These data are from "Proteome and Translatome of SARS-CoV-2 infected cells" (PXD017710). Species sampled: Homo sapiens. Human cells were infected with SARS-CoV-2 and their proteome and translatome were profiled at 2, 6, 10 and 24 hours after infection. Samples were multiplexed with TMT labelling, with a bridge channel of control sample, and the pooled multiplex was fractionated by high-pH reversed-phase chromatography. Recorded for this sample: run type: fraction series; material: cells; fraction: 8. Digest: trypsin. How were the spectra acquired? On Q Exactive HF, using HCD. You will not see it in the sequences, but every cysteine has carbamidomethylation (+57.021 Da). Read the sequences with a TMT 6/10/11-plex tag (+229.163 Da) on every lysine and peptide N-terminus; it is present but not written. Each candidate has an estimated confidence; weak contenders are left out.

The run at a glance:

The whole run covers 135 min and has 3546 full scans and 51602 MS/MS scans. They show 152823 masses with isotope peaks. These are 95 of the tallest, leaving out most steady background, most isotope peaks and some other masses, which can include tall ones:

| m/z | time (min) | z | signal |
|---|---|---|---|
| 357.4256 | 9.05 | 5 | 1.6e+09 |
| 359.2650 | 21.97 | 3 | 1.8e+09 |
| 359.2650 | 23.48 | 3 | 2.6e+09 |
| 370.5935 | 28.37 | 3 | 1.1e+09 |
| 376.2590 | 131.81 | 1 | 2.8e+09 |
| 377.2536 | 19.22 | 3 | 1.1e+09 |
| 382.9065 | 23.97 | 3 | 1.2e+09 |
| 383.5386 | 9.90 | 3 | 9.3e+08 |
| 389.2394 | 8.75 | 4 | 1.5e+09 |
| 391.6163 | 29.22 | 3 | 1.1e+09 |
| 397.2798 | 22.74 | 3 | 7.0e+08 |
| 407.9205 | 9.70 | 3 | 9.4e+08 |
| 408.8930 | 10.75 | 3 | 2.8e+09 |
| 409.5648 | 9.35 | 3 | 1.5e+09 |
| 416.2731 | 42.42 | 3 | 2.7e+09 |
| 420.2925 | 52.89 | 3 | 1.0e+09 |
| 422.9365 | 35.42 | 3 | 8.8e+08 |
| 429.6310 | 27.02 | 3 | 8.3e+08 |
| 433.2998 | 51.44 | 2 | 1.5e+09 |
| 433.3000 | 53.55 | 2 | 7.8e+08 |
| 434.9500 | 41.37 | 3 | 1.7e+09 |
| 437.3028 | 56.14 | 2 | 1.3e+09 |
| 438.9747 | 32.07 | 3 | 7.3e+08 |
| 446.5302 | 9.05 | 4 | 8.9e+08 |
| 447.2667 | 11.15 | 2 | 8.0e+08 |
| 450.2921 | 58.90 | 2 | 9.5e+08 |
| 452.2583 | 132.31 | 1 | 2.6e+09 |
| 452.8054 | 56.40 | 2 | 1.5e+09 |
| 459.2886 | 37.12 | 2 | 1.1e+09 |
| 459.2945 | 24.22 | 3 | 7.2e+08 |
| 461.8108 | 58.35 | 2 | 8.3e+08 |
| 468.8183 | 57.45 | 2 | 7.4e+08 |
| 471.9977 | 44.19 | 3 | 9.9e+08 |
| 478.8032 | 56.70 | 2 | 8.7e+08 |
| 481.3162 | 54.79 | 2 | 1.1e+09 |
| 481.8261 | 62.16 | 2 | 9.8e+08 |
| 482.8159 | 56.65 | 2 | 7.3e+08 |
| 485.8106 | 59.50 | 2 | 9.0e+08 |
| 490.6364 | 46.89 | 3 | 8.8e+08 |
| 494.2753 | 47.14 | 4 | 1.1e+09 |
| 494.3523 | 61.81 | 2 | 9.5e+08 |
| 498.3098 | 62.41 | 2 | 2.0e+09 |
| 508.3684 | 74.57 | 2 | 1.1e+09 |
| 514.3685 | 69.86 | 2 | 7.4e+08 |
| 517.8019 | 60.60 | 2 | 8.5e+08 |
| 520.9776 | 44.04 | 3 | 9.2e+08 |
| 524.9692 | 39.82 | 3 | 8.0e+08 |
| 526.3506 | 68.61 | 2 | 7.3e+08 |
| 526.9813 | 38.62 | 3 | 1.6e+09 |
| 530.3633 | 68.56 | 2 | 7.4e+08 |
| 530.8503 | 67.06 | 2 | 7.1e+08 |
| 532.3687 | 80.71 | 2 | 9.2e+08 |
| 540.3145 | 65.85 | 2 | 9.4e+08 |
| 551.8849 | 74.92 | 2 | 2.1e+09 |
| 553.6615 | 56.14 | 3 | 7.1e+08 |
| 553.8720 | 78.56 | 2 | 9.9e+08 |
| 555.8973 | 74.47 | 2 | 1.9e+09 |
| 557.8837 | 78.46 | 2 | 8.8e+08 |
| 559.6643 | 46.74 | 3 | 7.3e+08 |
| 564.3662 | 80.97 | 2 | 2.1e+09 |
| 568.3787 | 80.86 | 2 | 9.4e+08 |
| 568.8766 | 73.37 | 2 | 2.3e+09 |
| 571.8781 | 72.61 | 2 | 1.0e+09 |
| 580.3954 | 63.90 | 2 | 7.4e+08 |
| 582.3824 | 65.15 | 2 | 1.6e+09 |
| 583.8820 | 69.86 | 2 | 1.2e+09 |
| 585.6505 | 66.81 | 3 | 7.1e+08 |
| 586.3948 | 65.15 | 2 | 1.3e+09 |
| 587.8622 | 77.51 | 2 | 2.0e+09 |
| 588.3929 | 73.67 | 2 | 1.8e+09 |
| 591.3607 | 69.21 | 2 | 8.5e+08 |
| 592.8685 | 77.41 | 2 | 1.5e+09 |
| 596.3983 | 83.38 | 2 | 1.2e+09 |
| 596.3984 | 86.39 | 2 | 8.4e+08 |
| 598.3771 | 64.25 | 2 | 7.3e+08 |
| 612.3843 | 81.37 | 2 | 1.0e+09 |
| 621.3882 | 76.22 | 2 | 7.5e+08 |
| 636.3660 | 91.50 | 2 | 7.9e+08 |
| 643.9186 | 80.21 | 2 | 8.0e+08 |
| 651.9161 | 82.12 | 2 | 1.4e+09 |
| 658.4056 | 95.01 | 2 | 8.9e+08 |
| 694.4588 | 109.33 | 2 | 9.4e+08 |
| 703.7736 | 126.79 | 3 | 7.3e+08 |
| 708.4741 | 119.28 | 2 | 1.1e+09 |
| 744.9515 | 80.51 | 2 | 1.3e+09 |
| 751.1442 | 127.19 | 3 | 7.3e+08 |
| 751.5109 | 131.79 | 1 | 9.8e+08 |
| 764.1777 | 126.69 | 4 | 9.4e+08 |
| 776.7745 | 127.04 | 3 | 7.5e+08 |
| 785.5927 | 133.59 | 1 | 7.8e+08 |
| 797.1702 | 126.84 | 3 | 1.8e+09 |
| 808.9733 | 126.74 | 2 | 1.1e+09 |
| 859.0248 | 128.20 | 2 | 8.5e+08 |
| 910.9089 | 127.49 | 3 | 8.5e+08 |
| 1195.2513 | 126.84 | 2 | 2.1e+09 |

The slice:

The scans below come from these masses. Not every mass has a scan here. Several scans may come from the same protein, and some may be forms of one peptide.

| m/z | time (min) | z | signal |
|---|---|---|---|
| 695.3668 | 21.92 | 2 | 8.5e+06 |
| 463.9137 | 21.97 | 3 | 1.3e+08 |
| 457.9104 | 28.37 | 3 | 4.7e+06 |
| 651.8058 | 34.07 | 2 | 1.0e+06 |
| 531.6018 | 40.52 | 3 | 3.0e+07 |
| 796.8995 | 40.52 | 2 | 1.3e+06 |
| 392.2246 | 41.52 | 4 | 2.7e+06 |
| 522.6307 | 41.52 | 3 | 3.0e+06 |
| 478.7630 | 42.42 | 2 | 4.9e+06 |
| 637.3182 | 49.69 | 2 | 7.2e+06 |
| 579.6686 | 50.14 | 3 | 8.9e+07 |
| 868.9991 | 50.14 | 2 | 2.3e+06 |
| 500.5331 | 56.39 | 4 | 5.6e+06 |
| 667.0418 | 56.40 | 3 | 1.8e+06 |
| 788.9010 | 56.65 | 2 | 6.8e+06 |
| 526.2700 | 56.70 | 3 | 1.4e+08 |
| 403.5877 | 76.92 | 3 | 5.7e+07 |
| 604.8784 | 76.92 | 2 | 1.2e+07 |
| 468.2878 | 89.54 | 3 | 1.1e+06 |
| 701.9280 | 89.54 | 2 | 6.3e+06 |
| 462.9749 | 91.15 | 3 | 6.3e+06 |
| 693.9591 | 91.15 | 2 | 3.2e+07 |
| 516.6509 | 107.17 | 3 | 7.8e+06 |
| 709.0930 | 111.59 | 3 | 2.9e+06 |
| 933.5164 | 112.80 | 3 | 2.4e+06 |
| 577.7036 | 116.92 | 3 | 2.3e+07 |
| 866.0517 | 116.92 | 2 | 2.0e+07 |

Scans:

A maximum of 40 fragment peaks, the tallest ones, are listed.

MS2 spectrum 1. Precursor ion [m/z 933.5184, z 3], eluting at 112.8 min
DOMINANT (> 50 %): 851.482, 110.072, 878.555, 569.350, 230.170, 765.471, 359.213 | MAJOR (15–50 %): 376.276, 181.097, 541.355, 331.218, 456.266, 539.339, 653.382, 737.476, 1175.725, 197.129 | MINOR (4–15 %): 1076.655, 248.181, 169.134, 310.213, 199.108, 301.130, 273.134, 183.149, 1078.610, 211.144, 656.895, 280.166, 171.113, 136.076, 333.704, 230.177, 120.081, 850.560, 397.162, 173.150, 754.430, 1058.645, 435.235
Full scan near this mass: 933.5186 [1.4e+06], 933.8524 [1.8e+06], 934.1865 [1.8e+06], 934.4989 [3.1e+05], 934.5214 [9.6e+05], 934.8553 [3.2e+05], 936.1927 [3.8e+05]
Annotation: 376.276 (y(1)); 539.339 (y(2)); 653.382 (y(3)); 754.430 (y(4)); 851.482 (y(5)); 1078.610 (y(8)); 359.213 (b(1)); 456.266 (b(2)); 569.350 (b(3)); 765.471 (b(5)); 878.555 (b(6)); 1076.655 (b(8)); 1175.725 (b(9)); 656.895 (b(10)++); 1058.645 (b(8)-H2O); 331.218 (a(1)); 541.355 (a(3)); 737.476 (a(5)); 850.560 (a(6)); 169.134 (internal PV-CO); 171.113 (internal GI); 181.097 (internal PT-H2O); 183.149 (internal PI-CO); 197.129 (internal PV); 199.108 (internal PT); 211.144 (internal PI); 273.134 (internal HY-CO); 301.130 (internal HY); 310.213 (internal IPV); 435.235 (internal PTVH); 110.072 (immonium H); 136.076 (immonium Y); 230.170 (intact tag)
Top candidate: EPIPVLPTVHYNMGGIPTNYK
Chance of being right: 99%
Protein: Succinate dehydrogenase [ubiquinone] flavoprotein subunit, mitochondrial (SDHA, P31040)

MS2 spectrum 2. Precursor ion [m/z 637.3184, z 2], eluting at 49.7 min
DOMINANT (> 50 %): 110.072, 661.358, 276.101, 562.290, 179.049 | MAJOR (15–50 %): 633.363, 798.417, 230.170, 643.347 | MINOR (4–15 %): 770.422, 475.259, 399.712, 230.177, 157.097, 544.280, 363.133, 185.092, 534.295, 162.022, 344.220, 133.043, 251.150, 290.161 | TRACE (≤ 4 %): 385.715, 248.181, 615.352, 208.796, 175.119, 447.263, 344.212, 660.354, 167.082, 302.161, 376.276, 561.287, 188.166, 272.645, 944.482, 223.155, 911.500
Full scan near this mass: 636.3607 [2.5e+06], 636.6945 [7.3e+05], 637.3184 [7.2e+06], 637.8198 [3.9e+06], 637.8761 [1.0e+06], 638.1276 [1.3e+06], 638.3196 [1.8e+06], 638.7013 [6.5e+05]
Annotation: 179.049 (y(1)); 276.101 (y(2)); 363.133 (y(3)); 344.212 (b(1)); 475.259 (b(2)); 562.290 (b(3)); 661.358 (b(4)); 798.417 (b(5)); 399.712 (b(5)++); 911.500 (b(6)); 544.280 (b(3)-H2O); 643.347 (b(4)-H2O); 447.263 (a(2)); 534.295 (a(3)); 633.363 (a(4)); 770.422 (a(5)); 157.097 (internal SP-CO); 167.082 (internal SP-H2O); 185.092 (internal SP); 223.155 (internal HL-CO); 251.150 (internal HL); 110.072 (immonium H); 133.043 (immonium C(cam)); 230.170 (intact tag)
Top candidate: NMSVHLSPC
Chance of being right: 99%
Protein: Small ribosomal subunit protein uS17 (RPS11, P62280)

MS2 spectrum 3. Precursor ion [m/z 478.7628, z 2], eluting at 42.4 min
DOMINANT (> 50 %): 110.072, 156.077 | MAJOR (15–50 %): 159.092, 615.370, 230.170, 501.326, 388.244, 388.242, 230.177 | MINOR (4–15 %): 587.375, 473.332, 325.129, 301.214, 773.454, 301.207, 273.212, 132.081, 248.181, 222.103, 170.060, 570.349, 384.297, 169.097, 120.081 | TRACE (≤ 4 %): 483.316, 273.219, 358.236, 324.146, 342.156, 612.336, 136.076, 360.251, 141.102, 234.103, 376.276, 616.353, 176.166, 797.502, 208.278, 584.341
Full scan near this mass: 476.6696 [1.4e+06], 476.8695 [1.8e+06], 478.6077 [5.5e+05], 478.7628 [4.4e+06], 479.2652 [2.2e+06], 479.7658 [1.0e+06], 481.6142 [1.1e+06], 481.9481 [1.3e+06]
Annotation: nothing assigned
Top candidate: none found

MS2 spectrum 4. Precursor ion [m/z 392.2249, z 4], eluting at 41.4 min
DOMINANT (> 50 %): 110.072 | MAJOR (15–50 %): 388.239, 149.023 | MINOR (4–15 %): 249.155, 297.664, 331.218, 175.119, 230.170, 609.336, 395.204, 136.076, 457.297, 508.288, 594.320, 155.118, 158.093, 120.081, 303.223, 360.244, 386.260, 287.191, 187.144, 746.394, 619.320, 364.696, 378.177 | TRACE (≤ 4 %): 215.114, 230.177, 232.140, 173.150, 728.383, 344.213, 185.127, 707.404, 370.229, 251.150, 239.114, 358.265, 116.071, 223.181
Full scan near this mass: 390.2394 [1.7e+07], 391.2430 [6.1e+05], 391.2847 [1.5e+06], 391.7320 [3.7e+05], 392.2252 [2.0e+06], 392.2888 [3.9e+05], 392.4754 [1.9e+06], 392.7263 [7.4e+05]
Annotation: 175.119 (y(1)); 232.140 (y(2)); 395.204 (y(3)); 508.288 (y(4)); 609.336 (y(5)); 746.394 (y(6)); 331.218 (b(1)); 388.239 (b(2)); 594.320 (b(4)); 297.664 (b(4)++); 707.404 (b(5)); 158.093 (y(1)-NH3); 215.114 (y(2)-NH3); 378.177 (y(3)-NH3); 728.383 (y(6)-H2O); 364.696 (y(6)-H2O++); 370.229 (b(2)-H2O); 303.223 (a(1)); 360.244 (a(2)); 239.114 (internal HT); 251.150 (internal LH); 110.072 (immonium H); 136.076 (immonium Y); 230.170 (intact tag)
Top candidate: TGHS[Dehydrated]LLHTLYGR
Chance of being right: 85%
Protein: Succinate dehydrogenase [ubiquinone] flavoprotein subunit, mitochondrial (SDHA, P31040)

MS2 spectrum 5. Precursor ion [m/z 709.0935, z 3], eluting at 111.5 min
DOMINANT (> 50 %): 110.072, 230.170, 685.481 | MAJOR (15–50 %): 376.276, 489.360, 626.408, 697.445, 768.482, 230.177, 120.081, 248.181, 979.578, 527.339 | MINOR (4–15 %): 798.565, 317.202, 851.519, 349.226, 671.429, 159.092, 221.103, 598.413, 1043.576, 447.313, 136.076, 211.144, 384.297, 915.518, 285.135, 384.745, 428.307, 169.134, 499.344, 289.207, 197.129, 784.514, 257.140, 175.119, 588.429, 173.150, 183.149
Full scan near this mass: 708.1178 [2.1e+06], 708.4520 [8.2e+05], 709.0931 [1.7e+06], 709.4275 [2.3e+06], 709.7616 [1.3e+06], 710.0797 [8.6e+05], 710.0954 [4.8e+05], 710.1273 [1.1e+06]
Annotation: 376.276 (y(1)); 489.360 (y(2)); 588.429 (y(3)); 685.481 (y(4)); 798.565 (y(5)); 317.202 (b(1)); 527.339 (b(3)); 626.408 (b(4)); 697.445 (b(5)); 768.482 (b(6)); 915.518 (b(7)); 1043.576 (b(8)); 851.519 (b(7)-CH4SO); 979.578 (b(8)-CH4SO); 289.207 (a(1)); 499.344 (a(3)); 598.413 (a(4)); 169.134 (internal PV-CO); 183.149 (internal PL-CO); 197.129 (internal PV); 211.144 (internal PL); 257.140 (internal HF-CO); 285.135 (internal HF); 110.072 (immonium H); 120.081 (immonium F); 230.170 (intact tag)
Top candidate: SPLVAAM[Oxidation]QHFLPVLK
Chance of being right: 99%
Protein: Importin-7 (IPO7, O95373)

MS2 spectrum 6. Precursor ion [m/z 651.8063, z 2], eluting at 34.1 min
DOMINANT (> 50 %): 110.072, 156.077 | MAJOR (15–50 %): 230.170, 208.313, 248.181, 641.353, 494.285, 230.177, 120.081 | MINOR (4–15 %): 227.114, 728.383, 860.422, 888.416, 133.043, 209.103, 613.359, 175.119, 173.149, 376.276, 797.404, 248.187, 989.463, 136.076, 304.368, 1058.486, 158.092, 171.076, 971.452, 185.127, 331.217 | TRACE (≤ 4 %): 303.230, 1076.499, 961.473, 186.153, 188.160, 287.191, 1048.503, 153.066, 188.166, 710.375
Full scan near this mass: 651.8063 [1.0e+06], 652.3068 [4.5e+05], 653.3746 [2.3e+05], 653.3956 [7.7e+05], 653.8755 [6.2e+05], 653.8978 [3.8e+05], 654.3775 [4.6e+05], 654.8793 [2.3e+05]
Annotation: 156.077 (y(1)); 227.114 (y(2)); 331.217 (b(1)); 494.285 (b(2)); 641.353 (b(3)); 728.383 (b(4)); 888.416 (b(5)); 989.463 (b(6)); 1076.499 (b(7)); 209.103 (y(2)-H2O); 710.375 (b(4)-H2O); 971.452 (b(6)-H2O); 1058.486 (b(7)-H2O); 613.359 (a(3)); 860.422 (a(5)); 961.473 (a(6)); 1048.503 (a(7)); 110.072 (immonium H); 120.081 (immonium F); 133.043 (immonium C(cam)); 136.076 (immonium Y); 230.170 (intact tag)
Top candidate: TYFSCTSAH
Chance of being right: 99%
Protein: Succinate dehydrogenase [ubiquinone] flavoprotein subunit, mitochondrial (SDHA, P31040)

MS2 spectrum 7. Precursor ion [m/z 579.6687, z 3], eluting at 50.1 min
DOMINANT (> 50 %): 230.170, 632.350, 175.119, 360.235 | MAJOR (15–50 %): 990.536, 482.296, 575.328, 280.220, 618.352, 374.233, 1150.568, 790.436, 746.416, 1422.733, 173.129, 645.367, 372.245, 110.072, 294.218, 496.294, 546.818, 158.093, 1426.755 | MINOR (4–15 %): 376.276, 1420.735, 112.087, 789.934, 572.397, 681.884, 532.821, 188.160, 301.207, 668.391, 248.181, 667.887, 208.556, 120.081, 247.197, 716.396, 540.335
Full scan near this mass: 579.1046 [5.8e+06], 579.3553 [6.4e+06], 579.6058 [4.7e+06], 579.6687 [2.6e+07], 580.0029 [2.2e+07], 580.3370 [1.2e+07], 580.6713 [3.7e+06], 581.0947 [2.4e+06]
Annotation: 175.119 (y(1)); 645.367 (y(6)); 746.416 (y(7)); 990.536 (y(9)); 1150.568 (y(10)); 294.218 (b(1)++); 374.233 (b(2)++); 496.294 (b(4)++); 546.818 (b(5)++); 575.328 (b(6)++); 632.350 (b(7)++); 681.884 (b(8)++); 158.093 (y(1)-NH3); 716.396 (b(9)-H2O++); 112.087 (immonium R-NH3); 120.081 (immonium F); 230.170 (intact tag)
Top candidate: KCPFTGNVSIR
Chance of being right: 99%
Protein: Small ribosomal subunit protein uS17 (RPS11, P62280)

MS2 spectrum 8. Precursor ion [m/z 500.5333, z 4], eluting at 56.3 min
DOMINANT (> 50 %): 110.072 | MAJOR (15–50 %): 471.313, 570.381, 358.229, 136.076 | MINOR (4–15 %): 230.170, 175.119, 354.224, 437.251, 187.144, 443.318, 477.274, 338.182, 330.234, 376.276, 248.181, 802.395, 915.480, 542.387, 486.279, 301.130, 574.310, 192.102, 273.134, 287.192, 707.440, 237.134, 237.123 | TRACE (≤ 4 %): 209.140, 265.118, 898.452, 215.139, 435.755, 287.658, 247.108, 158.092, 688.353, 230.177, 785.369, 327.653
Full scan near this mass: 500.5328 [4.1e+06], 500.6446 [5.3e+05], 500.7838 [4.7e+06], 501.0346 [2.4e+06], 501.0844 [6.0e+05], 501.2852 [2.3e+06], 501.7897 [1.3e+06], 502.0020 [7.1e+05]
Annotation: 175.119 (y(1)); 338.182 (y(2)); 437.251 (y(3)); 574.310 (y(4)); 287.658 (y(4)++); 688.353 (y(5)); 802.395 (y(6)); 915.480 (y(7)); 287.192 (b(1)); 358.229 (b(2)); 471.313 (b(3)); 570.381 (b(4)); 707.440 (b(5)); 354.224 (b(5)++); 435.755 (b(6)++); 486.279 (b(7)++); 158.092 (y(1)-NH3); 785.369 (y(6)-NH3); 898.452 (y(7)-NH3); 477.274 (b(7)-H2O++); 330.234 (a(2)); 443.318 (a(3)); 542.387 (a(4)); 187.144 (internal TI-CO); 209.140 (internal VH-CO); 215.139 (internal TI); 237.123 (internal YT-CO); 237.134 (internal VH); 247.108 (internal YT-H2O); 265.118 (internal YT); 273.134 (internal HY-CO); 301.130 (internal HY); 110.072 (immonium H); 136.076 (immonium Y); 230.170 (intact tag)
Top candidate: GAIVHYTILNNHVYR
Chance of being right: 99%
Protein: Protein O-glucosyltransferase 3 (POGLUT3, Q7Z4H8)

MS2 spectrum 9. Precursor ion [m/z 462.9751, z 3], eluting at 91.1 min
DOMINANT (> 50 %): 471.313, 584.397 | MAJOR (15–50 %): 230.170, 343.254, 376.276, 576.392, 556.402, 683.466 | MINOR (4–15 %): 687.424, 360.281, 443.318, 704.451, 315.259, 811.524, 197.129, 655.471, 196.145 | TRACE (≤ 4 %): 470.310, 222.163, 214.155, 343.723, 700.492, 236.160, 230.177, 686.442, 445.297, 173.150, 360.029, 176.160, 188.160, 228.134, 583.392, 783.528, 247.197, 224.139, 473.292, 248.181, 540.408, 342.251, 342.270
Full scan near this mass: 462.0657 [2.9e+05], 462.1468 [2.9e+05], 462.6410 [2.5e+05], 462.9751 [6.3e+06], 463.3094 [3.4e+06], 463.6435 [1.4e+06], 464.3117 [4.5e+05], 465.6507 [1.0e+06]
Annotation: 376.276 (y(1)); 576.392 (y(3)); 704.451 (y(4)); 343.254 (b(1)); 471.313 (b(2)); 584.397 (b(3)); 683.466 (b(4)); 811.524 (b(5)); 445.297 (y(2)-H2O); 686.442 (y(4)-H2O); 687.424 (y(4)-NH3); 343.723 (y(4)-H2O++); 315.259 (a(1)); 443.318 (a(2)); 556.402 (a(3)); 655.471 (a(4)); 783.528 (a(5)); 228.134 (internal VQ); 230.170 (intact tag)
Top candidate: LQLVQLSK
Chance of being right: 99%
Protein: Protein O-glucosyltransferase 3 (POGLUT3, Q7Z4H8)

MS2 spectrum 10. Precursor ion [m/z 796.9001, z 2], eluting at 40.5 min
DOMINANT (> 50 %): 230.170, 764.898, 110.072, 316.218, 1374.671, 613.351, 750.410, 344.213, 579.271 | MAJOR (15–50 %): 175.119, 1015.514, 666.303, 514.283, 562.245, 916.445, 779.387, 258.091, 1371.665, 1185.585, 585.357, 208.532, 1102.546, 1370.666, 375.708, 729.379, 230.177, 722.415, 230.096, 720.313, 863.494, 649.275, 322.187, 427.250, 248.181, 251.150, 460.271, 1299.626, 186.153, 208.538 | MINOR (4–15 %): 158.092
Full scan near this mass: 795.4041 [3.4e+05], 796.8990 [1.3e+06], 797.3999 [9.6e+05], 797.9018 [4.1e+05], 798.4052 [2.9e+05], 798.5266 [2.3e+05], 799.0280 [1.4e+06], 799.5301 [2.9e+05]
Annotation: 175.119 (y(1)); 322.187 (y(2)); 579.271 (y(4)); 666.303 (y(5)); 779.387 (y(6)); 916.445 (y(7)); 1015.514 (y(8)); 1102.546 (y(9)); 344.213 (b(1)); 158.092 (y(1)-NH3); 562.245 (y(4)-NH3); 649.275 (y(5)-NH3); 1185.585 (y(10)-CH4SO); 427.250 (b(2)-CH4SO); 514.283 (b(3)-CH4SO); 613.351 (b(4)-CH4SO); 750.410 (b(5)-CH4SO); 863.494 (b(6)-CH4SO); 316.218 (a(1)); 764.898 (prec-CH4SO++); 230.096 (internal PC-CO); 251.150 (internal HL); 258.091 (internal PC); 110.072 (immonium H); 230.170 (intact tag)
Top candidate: NM[Oxidation]SVHLSPCFR
Chance of being right: 99%
Protein: Small ribosomal subunit protein uS17 (RPS11, P62280)

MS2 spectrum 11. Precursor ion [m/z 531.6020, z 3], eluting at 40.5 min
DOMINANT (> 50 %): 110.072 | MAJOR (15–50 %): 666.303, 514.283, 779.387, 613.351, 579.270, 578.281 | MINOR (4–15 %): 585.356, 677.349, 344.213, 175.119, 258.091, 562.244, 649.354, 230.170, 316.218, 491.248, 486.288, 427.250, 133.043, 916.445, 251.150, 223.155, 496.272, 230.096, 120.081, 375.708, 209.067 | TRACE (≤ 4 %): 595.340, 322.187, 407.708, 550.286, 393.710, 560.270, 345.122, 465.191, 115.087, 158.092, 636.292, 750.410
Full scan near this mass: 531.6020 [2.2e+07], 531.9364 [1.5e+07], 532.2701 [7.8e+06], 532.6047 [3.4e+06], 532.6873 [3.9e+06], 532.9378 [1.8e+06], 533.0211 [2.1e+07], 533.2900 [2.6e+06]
Same neutral mass as scan 10, in a different charge state and at about the same time. The peaks in common include scan 10's b(1), y(1), y(2), y(4), y(5), y(6) and y(7).
Annotation: 175.119 (y(1)); 322.187 (y(2)); 579.270 (y(4)); 666.303 (y(5)); 779.387 (y(6)); 916.445 (y(7)); 344.213 (b(1)); 491.248 (b(2)); 578.281 (b(3)); 677.349 (b(4)); 407.708 (b(5)++); 158.092 (y(1)-NH3); 465.191 (y(3)-NH3); 562.244 (y(4)-NH3); 427.250 (b(2)-CH4SO); 514.283 (b(3)-CH4SO); 560.270 (b(3)-H2O); 613.351 (b(4)-CH4SO); 750.410 (b(5)-CH4SO); 316.218 (a(1)); 550.286 (a(3)); 649.354 (a(4)); 223.155 (internal HL-CO); 230.096 (internal PC-CO); 251.150 (internal HL); 258.091 (internal PC); 345.122 (internal SPC); 110.072 (immonium H); 120.081 (immonium F); 133.043 (immonium C(cam)); 230.170 (intact tag)
Top candidate: NM[Oxidation]SVHLSPCFR
Chance of being right: 99%
Protein: Small ribosomal subunit protein uS17 (RPS11, P62280)

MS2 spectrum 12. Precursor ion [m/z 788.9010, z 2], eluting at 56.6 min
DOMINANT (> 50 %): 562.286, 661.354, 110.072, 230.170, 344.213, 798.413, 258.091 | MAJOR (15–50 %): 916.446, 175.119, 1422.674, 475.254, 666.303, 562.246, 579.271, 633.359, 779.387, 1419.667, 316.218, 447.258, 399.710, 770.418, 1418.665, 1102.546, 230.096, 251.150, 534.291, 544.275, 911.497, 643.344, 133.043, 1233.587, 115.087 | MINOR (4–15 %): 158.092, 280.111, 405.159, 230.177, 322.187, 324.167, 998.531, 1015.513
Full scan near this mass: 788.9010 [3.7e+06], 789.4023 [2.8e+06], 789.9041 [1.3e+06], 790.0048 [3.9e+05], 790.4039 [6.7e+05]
Against scan 11, this peptide measures about 16.00 Da lighter. Recurring here: scan 11's b(1), y(1), y(2), y(4), y(5), y(6) and y(7). Moved by the same mass, divided by the ion's charge: that scan's b(2) to 475.254, b(3) to 562.286, b(4) to 661.354, b(5)++ to 399.710.
Annotation: 175.119 (y(1)); 322.187 (y(2)); 579.271 (y(4)); 666.303 (y(5)); 779.387 (y(6)); 916.446 (y(7)); 1015.513 (y(8)); 1102.546 (y(9)); 1233.587 (y(10)); 344.213 (b(1)); 475.254 (b(2)); 562.286 (b(3)); 661.354 (b(4)); 798.413 (b(5)); 399.710 (b(5)++); 911.497 (b(6)); 998.531 (b(7)); 158.092 (y(1)-NH3); 562.246 (y(4)-NH3); 544.275 (b(3)-H2O); 643.344 (b(4)-H2O); 316.218 (a(1)); 447.258 (a(2)); 534.291 (a(3)); 633.359 (a(4)); 770.418 (a(5)); 230.096 (internal PC-CO); 251.150 (internal HL); 258.091 (internal PC); 324.167 (internal SVH); 405.159 (internal PCF); 110.072 (immonium H); 133.043 (immonium C(cam)); 230.170 (intact tag)
Top candidate: NMSVHLSPCFR
Chance of being right: 99%
Protein: Small ribosomal subunit protein uS17 (RPS11, P62280)

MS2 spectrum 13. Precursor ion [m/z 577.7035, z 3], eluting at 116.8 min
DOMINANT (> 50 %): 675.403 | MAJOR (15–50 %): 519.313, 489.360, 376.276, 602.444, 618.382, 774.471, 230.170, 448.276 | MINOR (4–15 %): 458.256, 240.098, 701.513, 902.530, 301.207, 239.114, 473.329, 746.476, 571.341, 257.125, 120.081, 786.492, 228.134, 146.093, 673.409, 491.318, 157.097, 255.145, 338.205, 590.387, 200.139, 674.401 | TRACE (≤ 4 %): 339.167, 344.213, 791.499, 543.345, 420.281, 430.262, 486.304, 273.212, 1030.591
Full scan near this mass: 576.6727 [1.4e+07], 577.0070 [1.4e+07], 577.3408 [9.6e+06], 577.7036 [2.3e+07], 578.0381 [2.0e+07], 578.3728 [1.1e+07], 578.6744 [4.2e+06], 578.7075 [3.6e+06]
Annotation: 376.276 (y(1)); 489.360 (y(2)); 602.444 (y(3)); 701.513 (y(4)); 301.207 (b(1)); 448.276 (b(2)); 519.313 (b(3)); 618.382 (b(4)); 675.403 (b(5)); 774.471 (b(6)); 902.530 (b(7)); 1030.591 (b(8)); 430.262 (b(2)-H2O); 273.212 (a(1)); 420.281 (a(2)); 491.318 (a(3)); 590.387 (a(4)); 746.476 (a(6)); 157.097 (internal VG); 200.139 (internal VQ-CO); 228.134 (internal VQ); 257.125 (internal QQ); 120.081 (immonium F); 230.170 (intact tag)
Top candidate: AFAVGVQQVLLK
Chance of being right: 99%
Protein: Importin-7 (IPO7, O95373)

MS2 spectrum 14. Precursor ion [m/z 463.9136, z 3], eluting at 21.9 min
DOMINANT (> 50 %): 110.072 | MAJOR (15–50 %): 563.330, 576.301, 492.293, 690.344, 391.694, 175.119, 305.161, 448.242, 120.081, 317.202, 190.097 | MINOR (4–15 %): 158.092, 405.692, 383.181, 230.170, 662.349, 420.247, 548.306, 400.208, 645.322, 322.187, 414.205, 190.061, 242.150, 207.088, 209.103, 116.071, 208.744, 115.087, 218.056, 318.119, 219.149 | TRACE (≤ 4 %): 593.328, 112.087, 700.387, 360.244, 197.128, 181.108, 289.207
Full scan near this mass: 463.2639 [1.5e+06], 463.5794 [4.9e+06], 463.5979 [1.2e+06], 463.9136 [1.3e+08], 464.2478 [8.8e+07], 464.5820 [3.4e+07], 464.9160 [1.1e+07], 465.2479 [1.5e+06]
Annotation: 175.119 (y(1)); 322.187 (y(2)); 492.293 (y(4)); 563.330 (y(5)); 700.387 (y(6)); 317.202 (b(1)); 448.242 (b(2)); 576.301 (b(3)); 690.344 (b(4)); 414.205 (b(5)++); 158.092 (y(1)-NH3); 305.161 (y(2)-NH3); 405.692 (b(5)-NH3++); 289.207 (a(1)); 420.247 (a(2)); 548.306 (a(3)); 662.349 (a(4)); 181.108 (internal HA-CO); 209.103 (internal HA); 242.150 (internal AAV); 110.072 (immonium H); 112.087 (immonium R-NH3); 120.081 (immonium F); 230.170 (intact tag)
Top candidate: SMQNHAAVFR
Chance of being right: 99%
Protein: Succinate dehydrogenase [ubiquinone] flavoprotein subunit, mitochondrial (SDHA, P31040)

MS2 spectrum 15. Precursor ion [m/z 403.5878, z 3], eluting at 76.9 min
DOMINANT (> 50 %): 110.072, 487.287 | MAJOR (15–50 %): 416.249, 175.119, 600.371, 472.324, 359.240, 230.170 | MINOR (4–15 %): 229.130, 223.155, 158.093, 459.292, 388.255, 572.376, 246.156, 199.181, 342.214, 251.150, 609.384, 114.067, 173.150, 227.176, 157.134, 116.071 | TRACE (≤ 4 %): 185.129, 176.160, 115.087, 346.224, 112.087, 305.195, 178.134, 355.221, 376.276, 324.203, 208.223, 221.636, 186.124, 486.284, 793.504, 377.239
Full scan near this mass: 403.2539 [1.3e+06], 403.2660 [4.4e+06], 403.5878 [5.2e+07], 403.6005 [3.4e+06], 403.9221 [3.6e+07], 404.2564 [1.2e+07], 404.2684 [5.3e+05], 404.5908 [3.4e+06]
Annotation: 175.119 (y(1)); 246.156 (y(2)); 359.240 (y(3)); 472.324 (y(4)); 609.384 (y(5)); 305.195 (y(5)++); 793.504 (y(7)); 416.249 (b(1)); 487.287 (b(2)); 600.371 (b(3)); 158.093 (y(1)-NH3); 229.130 (y(2)-NH3); 342.214 (y(3)-NH3); 388.255 (a(1)); 459.292 (a(2)); 572.376 (a(3)); 157.134 (internal AL-CO); 185.129 (internal AL); 199.181 (internal IL-CO); 223.155 (internal LH-CO); 227.176 (internal IL); 251.150 (internal LH); 110.072 (immonium H); 112.087 (immonium R-NH3); 230.170 (intact tag)
Top candidate: WALHILAR
Chance of being right: 99%
Protein: Importin-7 (IPO7, O95373)

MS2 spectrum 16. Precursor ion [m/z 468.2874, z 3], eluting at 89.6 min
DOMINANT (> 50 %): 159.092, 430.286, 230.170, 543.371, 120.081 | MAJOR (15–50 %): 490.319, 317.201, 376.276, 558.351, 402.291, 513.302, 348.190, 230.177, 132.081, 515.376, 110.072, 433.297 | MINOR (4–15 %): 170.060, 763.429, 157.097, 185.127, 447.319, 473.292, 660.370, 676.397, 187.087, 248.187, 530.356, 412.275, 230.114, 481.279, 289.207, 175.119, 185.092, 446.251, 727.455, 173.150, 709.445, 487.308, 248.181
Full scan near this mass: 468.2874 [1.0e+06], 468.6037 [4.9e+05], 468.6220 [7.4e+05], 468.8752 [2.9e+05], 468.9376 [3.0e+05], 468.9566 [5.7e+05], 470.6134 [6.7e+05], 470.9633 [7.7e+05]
Annotation: 376.276 (y(1)); 490.319 (y(2)); 676.397 (y(3)); 763.429 (y(4)); 317.201 (b(1)); 430.286 (b(2)); 543.371 (b(3)); 727.455 (b(5)); 473.292 (y(2)-NH3); 412.275 (b(2)-H2O); 709.445 (b(5)-H2O); 289.207 (a(1)); 402.291 (a(2)); 515.376 (a(3)); 157.097 (internal PS-CO); 185.092 (internal PS); 159.092 (immonium W); 230.170 (intact tag)
Top candidate: SLIPSWNK
Chance of being right: 99%
Protein: Prolyl 3-hydroxylase OGFOD1 (OGFOD1, Q8N543)

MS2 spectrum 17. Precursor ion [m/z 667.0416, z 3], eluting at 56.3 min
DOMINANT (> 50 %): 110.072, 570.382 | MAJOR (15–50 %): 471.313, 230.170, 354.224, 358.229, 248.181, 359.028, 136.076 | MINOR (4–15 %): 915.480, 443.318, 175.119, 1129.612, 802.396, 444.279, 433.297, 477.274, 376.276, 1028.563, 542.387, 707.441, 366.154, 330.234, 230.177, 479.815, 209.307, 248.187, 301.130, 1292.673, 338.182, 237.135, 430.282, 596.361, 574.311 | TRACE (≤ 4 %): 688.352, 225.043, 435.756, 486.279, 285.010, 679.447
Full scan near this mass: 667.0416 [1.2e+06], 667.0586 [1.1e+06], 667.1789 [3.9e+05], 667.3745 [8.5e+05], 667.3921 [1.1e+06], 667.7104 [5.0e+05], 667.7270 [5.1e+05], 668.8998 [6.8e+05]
Same neutral mass as scan 8, in a different charge state and at about the same time. The peaks in common include that scan's b(6)++, b(7)++, y(1), y(2), y(4), y(5), y(6) and y(7).
Annotation: 175.119 (y(1)); 338.182 (y(2)); 574.311 (y(4)); 688.352 (y(5)); 802.396 (y(6)); 915.480 (y(7)); 1028.563 (y(8)); 1129.612 (y(9)); 1292.673 (y(10)); 358.229 (b(2)); 471.313 (b(3)); 570.382 (b(4)); 707.441 (b(5)); 354.224 (b(5)++); 435.756 (b(6)++); 486.279 (b(7)++); 477.274 (b(7)-H2O++); 330.234 (a(2)); 443.318 (a(3)); 542.387 (a(4)); 679.447 (a(5)); 237.135 (internal VH); 301.130 (internal HY); 366.154 (internal NNH); 110.072 (immonium H); 136.076 (immonium Y); 230.170 (intact tag)
Top candidate: GAIVHYTILNNHVYR
Chance of being right: 99%
Protein: Protein O-glucosyltransferase 3 (POGLUT3, Q7Z4H8)

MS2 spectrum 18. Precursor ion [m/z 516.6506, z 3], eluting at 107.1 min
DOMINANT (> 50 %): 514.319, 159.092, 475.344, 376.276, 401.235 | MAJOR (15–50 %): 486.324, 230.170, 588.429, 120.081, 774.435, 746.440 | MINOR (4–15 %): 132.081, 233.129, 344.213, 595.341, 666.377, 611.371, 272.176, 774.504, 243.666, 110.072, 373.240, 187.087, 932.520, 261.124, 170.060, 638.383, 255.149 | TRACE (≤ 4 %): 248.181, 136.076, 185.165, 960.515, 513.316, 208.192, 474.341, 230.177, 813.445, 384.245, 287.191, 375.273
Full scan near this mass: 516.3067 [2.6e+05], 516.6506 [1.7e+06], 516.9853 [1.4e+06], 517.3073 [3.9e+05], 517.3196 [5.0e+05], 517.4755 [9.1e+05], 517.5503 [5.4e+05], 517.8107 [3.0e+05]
Annotation: 376.276 (y(1)); 475.344 (y(2)); 588.429 (y(3)); 287.191 (b(1)); 384.245 (b(2)); 595.341 (b(4)); 666.377 (b(5)); 813.445 (b(6)); 960.515 (b(7)); 638.383 (a(5)); 932.520 (a(7)); 120.081 (immonium F); 230.170 (intact tag)
Top candidate: GPPNAFFLVK
Chance of being right: 99%
Protein: Transcriptional enhancer factor TEF-5 (TEAD3, Q99594)
Probable second peptide in the scan: NGIPYWIVK [z=3] - 401.235 (b(2)); 514.319 (b(3)); 611.371 (b(4)); 774.435 (b(5)); 774.504 (y(4))

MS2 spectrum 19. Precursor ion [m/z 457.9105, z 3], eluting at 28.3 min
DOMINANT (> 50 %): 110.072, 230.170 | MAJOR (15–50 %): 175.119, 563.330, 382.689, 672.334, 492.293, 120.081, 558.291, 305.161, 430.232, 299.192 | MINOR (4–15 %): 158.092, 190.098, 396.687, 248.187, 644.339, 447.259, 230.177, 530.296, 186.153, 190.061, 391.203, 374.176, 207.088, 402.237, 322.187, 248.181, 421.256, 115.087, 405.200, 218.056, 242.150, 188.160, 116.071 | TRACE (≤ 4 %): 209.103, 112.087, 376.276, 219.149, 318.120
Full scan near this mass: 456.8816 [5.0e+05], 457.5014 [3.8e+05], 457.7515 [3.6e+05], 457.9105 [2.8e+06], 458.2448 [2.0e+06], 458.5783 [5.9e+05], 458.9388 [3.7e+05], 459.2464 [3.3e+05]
Against scan 14, this peptide measures about 18.01 Da lighter. Shared peaks include scan 14's y(1), y(2), y(4) and y(5). Moved by the same mass, divided by the ion's charge: that scan's b(1) to 299.192, b(2) to 430.232, b(3) to 558.291, b(4) to 672.334, b(5)++ to 405.200.
Annotation: 175.119 (y(1)); 322.187 (y(2)); 421.256 (y(3)); 492.293 (y(4)); 563.330 (y(5)); 299.192 (b(1)); 430.232 (b(2)); 558.291 (b(3)); 672.334 (b(4)); 405.200 (b(5)++); 158.092 (y(1)-NH3); 305.161 (y(2)-NH3); 396.687 (b(5)-NH3++); 402.237 (a(2)); 530.296 (a(3)); 644.339 (a(4)); 209.103 (internal HA); 242.150 (internal AAV); 110.072 (immonium H); 112.087 (immonium R-NH3); 120.081 (immonium F); 230.170 (intact tag)
Top candidate: S[Dehydrated]MQNHAAVFR
Chance of being right: 90%
Protein: Succinate dehydrogenase [ubiquinone] flavoprotein subunit, mitochondrial (SDHA, P31040)

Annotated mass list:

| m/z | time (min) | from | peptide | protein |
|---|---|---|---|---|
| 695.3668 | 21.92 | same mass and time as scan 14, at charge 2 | SMQNHAAVFR | SDHA |
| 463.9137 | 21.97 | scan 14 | SMQNHAAVFR | SDHA |
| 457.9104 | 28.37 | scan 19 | S[Dehydrated]MQNHAAVFR | SDHA |
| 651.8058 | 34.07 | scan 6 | TYFSCTSAH | SDHA |
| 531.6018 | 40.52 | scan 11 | NM[Oxidation]SVHLSPCFR | RPS11 |
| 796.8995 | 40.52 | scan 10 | NM[Oxidation]SVHLSPCFR | RPS11 |
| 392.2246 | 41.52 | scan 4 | TGHS[Dehydrated]LLHTLYGR | SDHA |
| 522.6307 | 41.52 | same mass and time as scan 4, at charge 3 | TGHS[Dehydrated]LLHTLYGR | SDHA |
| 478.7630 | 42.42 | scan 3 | unknown | - |
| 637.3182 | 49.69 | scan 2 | NMSVHLSPC | RPS11 |
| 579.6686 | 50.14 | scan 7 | KCPFTGNVSIR | RPS11 |
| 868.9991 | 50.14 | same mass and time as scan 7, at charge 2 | KCPFTGNVSIR | RPS11 |
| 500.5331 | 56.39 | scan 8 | GAIVHYTILNNHVYR | POGLUT3 |
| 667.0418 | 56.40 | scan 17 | GAIVHYTILNNHVYR | POGLUT3 |
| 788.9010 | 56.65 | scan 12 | NMSVHLSPCFR | RPS11 |
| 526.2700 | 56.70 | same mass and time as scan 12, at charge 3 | NMSVHLSPCFR | RPS11 |
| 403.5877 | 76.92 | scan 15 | WALHILAR | IPO7 |
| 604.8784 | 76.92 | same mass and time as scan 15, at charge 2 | WALHILAR | IPO7 |
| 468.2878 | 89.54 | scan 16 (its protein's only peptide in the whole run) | SLIPSWNK | OGFOD1 (rests on one peptide) |
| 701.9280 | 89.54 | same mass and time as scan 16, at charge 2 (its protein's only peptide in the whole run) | SLIPSWNK | OGFOD1 (rests on one peptide) |
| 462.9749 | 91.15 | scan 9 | LQLVQLSK | POGLUT3 |
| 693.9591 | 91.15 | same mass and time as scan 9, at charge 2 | LQLVQLSK | POGLUT3 |
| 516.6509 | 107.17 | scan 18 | GPPNAFFLVK | TEAD3 |
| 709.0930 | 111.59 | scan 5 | SPLVAAM[Oxidation]QHFLPVLK | IPO7 |
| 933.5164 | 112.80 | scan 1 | EPIPVLPTVHYNMGGIPTNYK | SDHA |
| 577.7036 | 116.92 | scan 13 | AFAVGVQQVLLK | IPO7 |
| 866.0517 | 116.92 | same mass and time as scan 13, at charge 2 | AFAVGVQQVLLK | IPO7 |

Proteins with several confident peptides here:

- Scans 1, 4, 6, 14 and 19: 4 peptides of Succinate dehydrogenase [ubiquinone] flavoprotein subunit, mitochondrial (SDHA, P31040). These scans cover residues 196-207, 262-270, 398-418 and 518-527 of its 664 residues.
- Scans 2, 7, 10, 11 and 12: 3 peptides of Small ribosomal subunit protein uS17 (RPS11, P62280). These scans cover residues 59-69 and 108-118 of its 158 residues.
- Scans 5, 13 and 15: 3 peptides of Importin-7 (IPO7, O95373). These scans cover residues 168-182, 263-270 and 295-306 of its 1038 residues.
- Scans 8, 9 and 17: 2 peptides of Protein O-glucosyltransferase 3 (POGLUT3, Q7Z4H8). These scans cover residues 191-205 and 323-330 of its 507 residues.